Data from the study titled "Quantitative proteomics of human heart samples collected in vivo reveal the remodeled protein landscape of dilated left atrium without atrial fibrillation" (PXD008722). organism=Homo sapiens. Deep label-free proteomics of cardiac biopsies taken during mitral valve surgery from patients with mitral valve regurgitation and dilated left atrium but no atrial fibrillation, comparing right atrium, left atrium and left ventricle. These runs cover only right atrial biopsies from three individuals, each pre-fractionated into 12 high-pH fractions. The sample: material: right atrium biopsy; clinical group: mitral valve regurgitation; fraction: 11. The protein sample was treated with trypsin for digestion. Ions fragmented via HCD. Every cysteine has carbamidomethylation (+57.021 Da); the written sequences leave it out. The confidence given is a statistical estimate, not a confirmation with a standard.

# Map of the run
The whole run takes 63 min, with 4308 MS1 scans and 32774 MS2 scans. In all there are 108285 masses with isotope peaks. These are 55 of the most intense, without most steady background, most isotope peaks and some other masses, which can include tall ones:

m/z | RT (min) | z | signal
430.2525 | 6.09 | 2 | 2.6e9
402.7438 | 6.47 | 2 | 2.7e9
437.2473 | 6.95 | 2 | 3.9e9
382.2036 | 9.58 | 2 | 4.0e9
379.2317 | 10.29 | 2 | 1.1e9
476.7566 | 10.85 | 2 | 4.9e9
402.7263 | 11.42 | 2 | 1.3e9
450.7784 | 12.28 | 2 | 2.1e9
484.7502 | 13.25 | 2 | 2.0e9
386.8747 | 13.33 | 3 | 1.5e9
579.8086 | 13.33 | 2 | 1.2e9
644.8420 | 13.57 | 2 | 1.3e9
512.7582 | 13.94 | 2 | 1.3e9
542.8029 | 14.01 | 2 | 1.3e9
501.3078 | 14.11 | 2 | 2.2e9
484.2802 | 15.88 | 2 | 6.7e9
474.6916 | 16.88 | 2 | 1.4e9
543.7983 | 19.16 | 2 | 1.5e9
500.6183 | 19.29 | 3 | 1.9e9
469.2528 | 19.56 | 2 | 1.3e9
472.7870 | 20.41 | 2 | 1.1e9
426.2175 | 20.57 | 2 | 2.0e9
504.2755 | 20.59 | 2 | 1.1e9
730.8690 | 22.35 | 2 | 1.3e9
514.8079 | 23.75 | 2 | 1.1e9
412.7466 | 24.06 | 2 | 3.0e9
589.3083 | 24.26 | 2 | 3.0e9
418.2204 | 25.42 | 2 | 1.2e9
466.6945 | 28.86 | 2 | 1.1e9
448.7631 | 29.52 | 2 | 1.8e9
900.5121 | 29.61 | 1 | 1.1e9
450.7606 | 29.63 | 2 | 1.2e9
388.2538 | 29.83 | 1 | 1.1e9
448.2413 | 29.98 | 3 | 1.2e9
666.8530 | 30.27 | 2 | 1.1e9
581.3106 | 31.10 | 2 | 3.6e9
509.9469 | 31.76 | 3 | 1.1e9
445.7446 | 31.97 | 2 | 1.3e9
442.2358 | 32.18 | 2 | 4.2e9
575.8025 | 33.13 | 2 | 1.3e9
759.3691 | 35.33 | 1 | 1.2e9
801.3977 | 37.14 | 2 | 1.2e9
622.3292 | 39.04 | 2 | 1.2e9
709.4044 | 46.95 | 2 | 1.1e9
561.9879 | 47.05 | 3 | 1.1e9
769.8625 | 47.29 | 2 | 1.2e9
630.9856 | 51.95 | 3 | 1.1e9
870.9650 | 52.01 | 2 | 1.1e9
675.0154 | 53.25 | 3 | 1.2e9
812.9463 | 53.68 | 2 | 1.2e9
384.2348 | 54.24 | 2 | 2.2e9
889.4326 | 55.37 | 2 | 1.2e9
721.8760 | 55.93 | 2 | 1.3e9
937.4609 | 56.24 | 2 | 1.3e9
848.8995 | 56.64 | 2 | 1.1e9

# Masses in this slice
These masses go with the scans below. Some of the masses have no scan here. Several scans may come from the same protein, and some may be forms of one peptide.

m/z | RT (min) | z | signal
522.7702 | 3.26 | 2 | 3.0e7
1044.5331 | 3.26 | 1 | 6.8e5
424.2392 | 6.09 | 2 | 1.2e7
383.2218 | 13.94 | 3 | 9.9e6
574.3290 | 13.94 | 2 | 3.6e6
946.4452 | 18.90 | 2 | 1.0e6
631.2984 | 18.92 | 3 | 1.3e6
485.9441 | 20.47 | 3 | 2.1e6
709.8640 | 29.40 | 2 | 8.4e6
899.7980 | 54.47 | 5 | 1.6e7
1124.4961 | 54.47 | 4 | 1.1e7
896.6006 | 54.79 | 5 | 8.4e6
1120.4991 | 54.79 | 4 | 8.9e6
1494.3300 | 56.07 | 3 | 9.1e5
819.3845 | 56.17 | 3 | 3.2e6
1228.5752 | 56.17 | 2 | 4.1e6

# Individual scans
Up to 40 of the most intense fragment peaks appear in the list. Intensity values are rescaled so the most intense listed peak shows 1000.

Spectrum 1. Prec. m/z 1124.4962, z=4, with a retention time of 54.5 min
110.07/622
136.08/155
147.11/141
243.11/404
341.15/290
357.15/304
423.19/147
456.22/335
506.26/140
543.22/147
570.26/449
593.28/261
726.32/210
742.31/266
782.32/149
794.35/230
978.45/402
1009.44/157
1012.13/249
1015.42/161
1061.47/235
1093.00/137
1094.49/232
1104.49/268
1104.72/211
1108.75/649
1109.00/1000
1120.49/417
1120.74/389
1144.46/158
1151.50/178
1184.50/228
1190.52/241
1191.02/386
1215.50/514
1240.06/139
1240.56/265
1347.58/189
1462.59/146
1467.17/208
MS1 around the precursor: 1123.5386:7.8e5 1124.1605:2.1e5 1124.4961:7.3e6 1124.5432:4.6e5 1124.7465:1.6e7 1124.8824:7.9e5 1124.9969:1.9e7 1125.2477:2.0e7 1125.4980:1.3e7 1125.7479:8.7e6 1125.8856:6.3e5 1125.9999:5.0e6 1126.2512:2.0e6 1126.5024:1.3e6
Annotated peaks: imm(H) 110.07, imm(Y) 136.08, y1+ 147.11, b2+ 243.11, int PEN 341.15, b3+ 357.15, y3+ 423.19, b4+ 456.22, y4-CH4SO+ 506.26, b9++ 543.22, y4+ 570.26, b5+ 593.28, y12++ 726.32, y6+ 742.31, b13++ 782.32, y8+ 1015.42, y29+++ 1104.49, b10-CH4SO+ 1120.49, y9+ 1144.46, y10-CH4SO+ 1151.50, b10+ 1184.50, y21++ 1190.52, y21++ isotope 1191.02, y10+ 1215.50, y22++ 1240.06, y22++ isotope 1240.56, b12+ 1462.59
Putative peptide: NQNVHM(ox)ESEVYDTPENIVHGSGSQLFDHVAECLGDFM(ox)EK
Confidence: firm
Source protein: Hexokinase-1 (HK1, P19367)

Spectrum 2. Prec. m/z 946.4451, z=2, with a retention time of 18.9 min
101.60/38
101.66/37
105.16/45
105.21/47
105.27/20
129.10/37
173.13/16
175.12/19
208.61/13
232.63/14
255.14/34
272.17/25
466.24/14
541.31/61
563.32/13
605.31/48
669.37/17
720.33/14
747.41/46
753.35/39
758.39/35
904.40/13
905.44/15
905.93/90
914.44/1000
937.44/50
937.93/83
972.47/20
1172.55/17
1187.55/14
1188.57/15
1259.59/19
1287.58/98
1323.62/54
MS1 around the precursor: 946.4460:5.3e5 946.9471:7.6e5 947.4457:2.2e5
Annotated peaks: y1+ 175.12, y2-NH3+ 255.14, y2+ 272.17, y5-CH4SO+ 541.31, y5+ 605.31, b6+ 669.37, y6+ 720.33, precursor-CH4SO++ 914.44, precursor-H2O++ 937.44, precursor-NH3++ 937.93, b9+ 972.47, b11+ 1172.55, a12+ 1259.59, b12+ 1287.58
Putative peptide: RLAAQESSEAEDM(ox)SVPR
Confidence: good
Source protein: WASH complex subunit 2C (WASHC2C, Q9Y4E1)

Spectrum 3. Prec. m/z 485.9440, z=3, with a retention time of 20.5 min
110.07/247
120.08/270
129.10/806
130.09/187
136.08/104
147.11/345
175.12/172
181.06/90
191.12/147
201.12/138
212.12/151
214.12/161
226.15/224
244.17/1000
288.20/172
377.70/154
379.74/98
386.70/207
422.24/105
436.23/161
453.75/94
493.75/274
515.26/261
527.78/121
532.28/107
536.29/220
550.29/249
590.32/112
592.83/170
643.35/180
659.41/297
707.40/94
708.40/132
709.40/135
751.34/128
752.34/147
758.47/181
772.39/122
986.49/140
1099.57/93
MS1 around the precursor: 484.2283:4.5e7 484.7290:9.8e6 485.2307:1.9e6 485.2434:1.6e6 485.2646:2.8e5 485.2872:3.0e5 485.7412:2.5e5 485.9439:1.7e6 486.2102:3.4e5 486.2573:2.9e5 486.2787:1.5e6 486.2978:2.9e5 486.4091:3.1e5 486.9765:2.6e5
Annotated peaks: y1-H2O+ 129.10, y1-NH3+ 130.09, y1+ 147.11, y2-H2O+ 226.15, y2+ 244.17, b6-H2O++ 377.70, b6++ 386.70, b7++ 436.23, b8++ 493.75, b4+ 515.26, b9++ 550.29, b5+ 643.35, b6+ 772.39, b8+ 986.49, b9+ 1099.57
Putative peptide: TREQKEVDLIPK
Confidence: firm
Source protein: WASH complex subunit 2C (WASHC2C, Q9Y4E1) (or a close relative)

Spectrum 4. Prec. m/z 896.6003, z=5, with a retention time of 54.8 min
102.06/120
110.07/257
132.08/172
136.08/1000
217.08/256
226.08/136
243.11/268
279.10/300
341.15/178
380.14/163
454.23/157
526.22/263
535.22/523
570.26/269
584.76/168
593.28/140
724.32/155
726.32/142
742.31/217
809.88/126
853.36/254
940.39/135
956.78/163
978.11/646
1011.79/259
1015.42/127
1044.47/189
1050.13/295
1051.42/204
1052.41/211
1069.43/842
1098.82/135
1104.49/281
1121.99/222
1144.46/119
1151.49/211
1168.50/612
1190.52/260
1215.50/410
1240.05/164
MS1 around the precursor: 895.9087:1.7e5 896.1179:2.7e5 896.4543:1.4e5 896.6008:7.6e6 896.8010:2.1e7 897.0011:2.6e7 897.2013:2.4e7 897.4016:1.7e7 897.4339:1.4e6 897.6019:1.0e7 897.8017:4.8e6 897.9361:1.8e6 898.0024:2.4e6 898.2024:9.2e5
Against scan 1, the neutral mass is about 15.99 Da lighter. Recurring here: that scan's y6+, y8+, y9+, y10+, y12++, y21++, y22++ and y29+++. Shifted by that mass, divided by the ion's charge: that scan's b9++ to 535.22, b10+ to 1168.50.
Annotated peaks: imm(E) 102.06, imm(H) 110.07, imm(Y) 136.08, int ES 217.08, b2-NH3+ 226.08, b2+ 243.11, int YD 279.10, int PEN 341.15, int YDT 380.14, int PENI 454.23, b9-H2O++ 526.22, b9++ 535.22, y4+ 570.26, b10++ 584.76, b5+ 593.28, b6+ 724.32, y12++ 726.32, y6+ 742.31, b7+ 853.36, b8+ 940.39, y26+++ 978.11, y27+++ 1011.79, y8+ 1015.42, y28+++ 1050.13, b9-H2O+ 1051.42, b9-NH3+ 1052.41, b9+ 1069.43, y29+++ 1104.49, y20++ 1121.99, y9+ 1144.46, b10+ 1168.50, y21++ 1190.52, y10+ 1215.50, y22++ 1240.05
Putative peptide: NQNVHMESEVYDTPENIVHGSGSQLFDHVAECLGDFM(ox)EK
Confidence: firm
Source protein: Hexokinase-1 (HK1, P19367)

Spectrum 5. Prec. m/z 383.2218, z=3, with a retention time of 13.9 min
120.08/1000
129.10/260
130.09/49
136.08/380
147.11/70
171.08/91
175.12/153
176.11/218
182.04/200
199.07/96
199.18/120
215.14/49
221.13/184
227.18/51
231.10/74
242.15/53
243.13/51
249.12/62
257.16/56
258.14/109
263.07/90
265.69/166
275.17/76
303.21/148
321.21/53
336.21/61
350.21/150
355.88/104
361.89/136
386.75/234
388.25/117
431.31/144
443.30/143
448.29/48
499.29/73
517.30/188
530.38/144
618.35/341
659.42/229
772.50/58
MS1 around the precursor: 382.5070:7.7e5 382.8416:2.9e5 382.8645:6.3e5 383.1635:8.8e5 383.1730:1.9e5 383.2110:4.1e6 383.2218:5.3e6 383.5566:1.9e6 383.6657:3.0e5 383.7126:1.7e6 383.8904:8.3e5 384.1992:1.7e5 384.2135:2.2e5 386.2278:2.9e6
Annotated peaks: y1+ 175.12, b2-CH4SO+ 199.07, b2+ 263.07, y4++ 265.69, y2+ 303.21, y5-H2O++ 321.21, precursor-CH4SO+++ 361.89, y6++ 386.75, y3+ 431.31, y7++ 443.30, y4+ 530.38, y5+ 659.42, y6+ 772.50
Putative peptide: DM(ox)LLEVKKR
Confidence: firm
Source protein: Hexokinase-1 (HK1, P19367)

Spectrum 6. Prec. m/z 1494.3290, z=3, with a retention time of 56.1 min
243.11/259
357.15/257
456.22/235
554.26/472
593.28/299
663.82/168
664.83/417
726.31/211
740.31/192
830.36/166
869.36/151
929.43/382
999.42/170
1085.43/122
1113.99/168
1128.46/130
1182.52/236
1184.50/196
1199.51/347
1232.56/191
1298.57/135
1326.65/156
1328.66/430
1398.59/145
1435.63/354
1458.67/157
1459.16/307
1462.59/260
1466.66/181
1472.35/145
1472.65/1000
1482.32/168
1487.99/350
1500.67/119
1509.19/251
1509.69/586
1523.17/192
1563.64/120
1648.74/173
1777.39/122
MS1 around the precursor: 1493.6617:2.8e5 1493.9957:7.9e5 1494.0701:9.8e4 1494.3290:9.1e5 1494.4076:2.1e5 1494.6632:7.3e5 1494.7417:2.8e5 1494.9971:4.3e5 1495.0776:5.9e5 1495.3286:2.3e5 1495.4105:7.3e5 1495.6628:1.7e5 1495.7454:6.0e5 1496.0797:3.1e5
Annotated peaks: b2+ 243.11, b3+ 357.15, b4+ 456.22, y4+ 554.26, b5+ 593.28, y6+ 726.31, b6+ 740.31, b7+ 869.36, y8+ 999.42, b9+ 1085.43, y20++ 1113.99, y21++ 1182.52, b10+ 1184.50, y10+ 1199.51, y11+ 1298.57, b12-CH4SO+ 1398.59, y12+ 1435.63, y26++ 1458.67, y26++ isotope 1459.16, b12+ 1462.59, y27-NH3++ 1500.67, y27++ 1509.19, y27++ isotope 1509.69, b13+ 1563.64
Putative peptide: NQNVHM(ox)ESEVYDTPENIVHGSGSQLFDHVAECLGDFMEK picked at isotope +2
Confidence: good
Source protein: Hexokinase-1 (HK1, P19367)

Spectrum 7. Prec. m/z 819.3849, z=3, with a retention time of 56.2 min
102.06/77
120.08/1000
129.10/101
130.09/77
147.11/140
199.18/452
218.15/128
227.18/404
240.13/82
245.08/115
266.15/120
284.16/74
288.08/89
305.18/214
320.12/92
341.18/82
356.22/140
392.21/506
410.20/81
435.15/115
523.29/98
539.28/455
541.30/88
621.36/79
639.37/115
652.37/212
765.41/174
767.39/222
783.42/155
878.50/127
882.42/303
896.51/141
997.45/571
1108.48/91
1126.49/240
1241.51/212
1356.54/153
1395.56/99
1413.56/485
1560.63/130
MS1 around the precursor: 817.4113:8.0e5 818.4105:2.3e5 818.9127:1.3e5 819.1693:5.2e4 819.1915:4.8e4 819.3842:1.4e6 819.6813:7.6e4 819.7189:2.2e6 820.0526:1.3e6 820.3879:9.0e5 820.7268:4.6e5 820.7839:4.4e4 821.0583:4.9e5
Annotated peaks: imm(E) 102.06, imm(F) 120.08, y1-H2O+ 129.10, y1-NH3+ 130.09, y1+ 147.11, a2+ 199.18, y2+ 218.15, b2+ 227.18, int DE 245.08, int PSV-H2O 266.15, int PSV 284.16, int GDD 288.08, y3+ 305.18, int FGD 320.12, int PSVG 341.18, b3+ 356.22, y4+ 392.21, int FGDD 435.15, y5+ 539.28, int PSVGSL 541.30, b6-H2O+ 621.36, b6+ 639.37, y6+ 652.37, b8-H2O+ 765.41, y7+ 767.39, b8+ 783.42, b9-H2O+ 878.50, y8+ 882.42, b9+ 896.51, y9+ 997.45, y10-H2O+ 1108.48, y10+ 1126.49, y11+ 1241.51, y12+ 1356.54, y13-H2O+ 1395.56, y13+ 1413.56, y14+ 1560.63
Putative peptide: LLEPSVGSLFGDDEDDDLFSSAK
Confidence: firm
Source protein: WASH complex subunit 2C (WASHC2C, Q9Y4E1) (or a close relative)

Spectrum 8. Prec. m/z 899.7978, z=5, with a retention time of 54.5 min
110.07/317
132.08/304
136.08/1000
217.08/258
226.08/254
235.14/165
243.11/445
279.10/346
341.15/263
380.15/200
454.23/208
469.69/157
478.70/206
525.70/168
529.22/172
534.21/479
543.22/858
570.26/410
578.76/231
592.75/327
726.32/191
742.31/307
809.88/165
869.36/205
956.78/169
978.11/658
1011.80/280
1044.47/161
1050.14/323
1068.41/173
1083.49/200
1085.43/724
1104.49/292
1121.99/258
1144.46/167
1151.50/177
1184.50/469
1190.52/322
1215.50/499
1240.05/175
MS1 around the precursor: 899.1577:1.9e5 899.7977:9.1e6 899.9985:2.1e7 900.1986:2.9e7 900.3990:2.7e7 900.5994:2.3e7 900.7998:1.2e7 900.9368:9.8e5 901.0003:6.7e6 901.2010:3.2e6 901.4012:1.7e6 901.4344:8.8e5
The same neutral mass as scan 1, at another charge and at about the same time. Recurring here: that scan's y4+, y6+, y9+, y10+, y12++, y21++, y22++ and y29+++.
Annotated peaks: imm(H) 110.07, imm(Y) 136.08, int ES 217.08, b2-NH3+ 226.08, b2+ 243.11, int YD 279.10, int PEN 341.15, int YDT 380.15, int PENI 454.23, b8-H2O++ 469.69, b8++ 478.70, b9-H2O++ 534.21, b9++ 543.22, y4+ 570.26, b10++ 592.75, y12++ 726.32, y6+ 742.31, b7+ 869.36, y26+++ 978.11, y27+++ 1011.80, y28+++ 1050.14, b9-NH3+ 1068.41, b9+ 1085.43, y29+++ 1104.49, y20++ 1121.99, y9+ 1144.46, y10-CH4SO+ 1151.50, b10+ 1184.50, y21++ 1190.52, y10+ 1215.50, y22++ 1240.05
Putative peptide: NQNVHM(ox)ESEVYDTPENIVHGSGSQLFDHVAECLGDFM(ox)EK
Confidence: good
Source protein: Hexokinase-1 (HK1, P19367)

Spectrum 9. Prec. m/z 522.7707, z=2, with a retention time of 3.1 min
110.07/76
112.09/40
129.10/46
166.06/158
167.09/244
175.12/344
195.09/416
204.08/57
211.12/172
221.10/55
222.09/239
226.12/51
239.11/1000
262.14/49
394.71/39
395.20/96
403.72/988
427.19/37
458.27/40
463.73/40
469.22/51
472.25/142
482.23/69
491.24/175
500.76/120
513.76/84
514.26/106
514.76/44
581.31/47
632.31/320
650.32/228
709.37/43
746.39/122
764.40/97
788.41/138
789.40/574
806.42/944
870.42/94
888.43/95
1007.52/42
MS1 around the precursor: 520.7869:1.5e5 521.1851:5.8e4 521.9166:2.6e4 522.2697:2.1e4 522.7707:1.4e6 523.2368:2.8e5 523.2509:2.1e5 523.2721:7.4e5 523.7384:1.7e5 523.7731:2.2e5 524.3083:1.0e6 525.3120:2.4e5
Annotated peaks: imm(H) 110.07, imm(R-NH3) 112.09, y1+ 175.12, a2+ 211.12, b2-H2O+ 221.10, int PQ 226.12, b2+ 239.11, y6-H2O++ 394.71, y6-NH3++ 395.20, y6++ 403.72, y7-NH3++ 463.73, y7++ 472.25, precursor-H2O++ 513.76, precursor-H2O++ isotope 514.26, y4+ 581.31, int PQYSR 632.31, y5+ 709.37, y6-H2O+ 788.41, y6-NH3+ 789.40, y6+ 806.42, b7+ 870.42
Putative peptide: THPQYSRR
Confidence: firm
Source protein: Hexokinase-1 (HK1, P19367)

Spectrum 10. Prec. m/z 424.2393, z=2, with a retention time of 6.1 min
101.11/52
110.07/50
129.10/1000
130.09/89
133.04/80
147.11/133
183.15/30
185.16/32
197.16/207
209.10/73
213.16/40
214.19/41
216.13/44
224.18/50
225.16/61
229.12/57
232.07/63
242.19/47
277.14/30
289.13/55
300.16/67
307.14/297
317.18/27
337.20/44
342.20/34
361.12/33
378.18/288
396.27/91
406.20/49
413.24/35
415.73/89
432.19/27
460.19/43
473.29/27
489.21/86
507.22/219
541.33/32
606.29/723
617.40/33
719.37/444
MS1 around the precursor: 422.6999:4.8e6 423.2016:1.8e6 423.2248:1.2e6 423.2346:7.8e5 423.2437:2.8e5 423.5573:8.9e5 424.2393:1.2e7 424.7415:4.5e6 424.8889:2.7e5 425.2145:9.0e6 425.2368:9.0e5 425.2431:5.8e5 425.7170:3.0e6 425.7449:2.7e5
Annotated peaks: a1+ 101.11, y1-H2O+ 129.10, y1-NH3+ 130.09, imm(C(cam)) 133.04, y1+ 147.11, int IV-CO 185.16, int IV 213.16, a2+ 214.19, b2-H2O+ 224.18, b2-NH3+ 225.16, int VE 229.12, int AC 232.07, b2+ 242.19, y2-H2O+ 289.13, int VEA 300.16, y2+ 307.14, int IVE 342.20, int EAC 361.12, y3+ 378.18, int IVEA 413.24, precursor-NH3++ 415.73, int VEAC 460.19, y4-H2O+ 489.21, y4+ 507.22, b5+ 541.33, y5+ 606.29, y6+ 719.37
Putative peptide: KIVEACK
Confidence: firm
Source protein: Ubiquitin-like-conjugating enzyme ATG3 (ATG3, Q9NT62)

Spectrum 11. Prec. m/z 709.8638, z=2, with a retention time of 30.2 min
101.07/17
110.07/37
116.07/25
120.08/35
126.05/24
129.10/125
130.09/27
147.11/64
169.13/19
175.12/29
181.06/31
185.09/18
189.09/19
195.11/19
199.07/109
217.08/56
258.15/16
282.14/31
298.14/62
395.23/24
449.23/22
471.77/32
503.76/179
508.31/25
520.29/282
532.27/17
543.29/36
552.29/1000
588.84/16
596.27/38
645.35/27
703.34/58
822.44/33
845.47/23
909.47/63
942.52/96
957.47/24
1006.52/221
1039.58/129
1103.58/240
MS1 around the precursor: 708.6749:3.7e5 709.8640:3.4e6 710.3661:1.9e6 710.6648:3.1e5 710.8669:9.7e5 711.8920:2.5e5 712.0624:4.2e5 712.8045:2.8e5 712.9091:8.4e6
Annotated peaks: imm(Q) 101.07, y1-H2O+ 129.10, y1-NH3+ 130.09, y1+ 147.11, int PS 185.09, a2+ 189.09, int PP 195.11, b2-H2O+ 199.07, b2+ 217.08, y2-NH3+ 258.15, int PPS 282.14, b3-H2O+ 298.14, int PPSI 395.23, y4+ 449.23, y9-CH4SO++ 471.77, y9++ 503.76, int PPSII 508.31, y10-CH4SO++ 520.29, y5-CH4SO+ 532.27, y10-H2O++ 543.29, y10++ 552.29, y5+ 596.27, y6-CH4SO+ 645.35, y7+ 822.44, y8-CH4SO+ 845.47, y8+ 909.47, y9-CH4SO+ 942.52, y9+ 1006.52, y10-CH4SO+ 1039.58, y10+ 1103.58
Putative peptide: ESVPPSIIM(ox)SSQK
Confidence: firm
Source protein: NADH dehydrogenase [ubiquinone] 1 alpha subcomplex subunit 7 (NDUFA7, O95182)

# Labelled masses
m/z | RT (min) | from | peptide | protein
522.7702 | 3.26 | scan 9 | THPQYSRR | HK1
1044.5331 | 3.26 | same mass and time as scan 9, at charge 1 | THPQYSRR | HK1
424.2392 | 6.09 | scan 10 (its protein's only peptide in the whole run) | KIVEACK | ATG3 (rests on one peptide)
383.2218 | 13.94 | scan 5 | DM(ox)LLEVKKR | HK1
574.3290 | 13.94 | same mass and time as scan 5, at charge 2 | DM(ox)LLEVKKR | HK1
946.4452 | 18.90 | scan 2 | RLAAQESSEAEDM(ox)SVPR | WASHC2C
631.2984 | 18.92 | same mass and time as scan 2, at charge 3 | RLAAQESSEAEDM(ox)SVPR | WASHC2C
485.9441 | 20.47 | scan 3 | TREQKEVDLIPK | WASHC2C (or a close relative)
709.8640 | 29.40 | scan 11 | ESVPPSIIM(ox)SSQK | NDUFA7
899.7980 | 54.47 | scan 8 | NQNVHM(ox)ESEVYDTPENIVHGSGSQLFDHVAECLGDFM(ox)EK | HK1
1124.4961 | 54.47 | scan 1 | NQNVHM(ox)ESEVYDTPENIVHGSGSQLFDHVAECLGDFM(ox)EK | HK1
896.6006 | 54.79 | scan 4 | NQNVHMESEVYDTPENIVHGSGSQLFDHVAECLGDFM(ox)EK | HK1
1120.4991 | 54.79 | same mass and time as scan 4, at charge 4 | NQNVHMESEVYDTPENIVHGSGSQLFDHVAECLGDFM(ox)EK | HK1
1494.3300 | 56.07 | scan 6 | NQNVHM(ox)ESEVYDTPENIVHGSGSQLFDHVAECLGDFMEK picked at isotope +2 | HK1
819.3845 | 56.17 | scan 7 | LLEPSVGSLFGDDEDDDLFSSAK | WASHC2C (or a close relative)
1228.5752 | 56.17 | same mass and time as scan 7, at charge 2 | LLEPSVGSLFGDDEDDDLFSSAK | WASHC2C (or a close relative)

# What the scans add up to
- Scans 1, 4, 5, 6, 8 and 9: 3 peptides of Hexokinase-1 (HK1, P19367). These scans cover residues 102-140, 419-426 and 482-490 of its 917 residues.
- Scans 2, 3 and 7: 3 peptides of WASH complex subunit 2C (WASHC2C, Q9Y4E1). These scans cover residues 121-132, 870-892 and 1047-1063 of its 1341 residues. 2 of the peptides could also come from a close relative.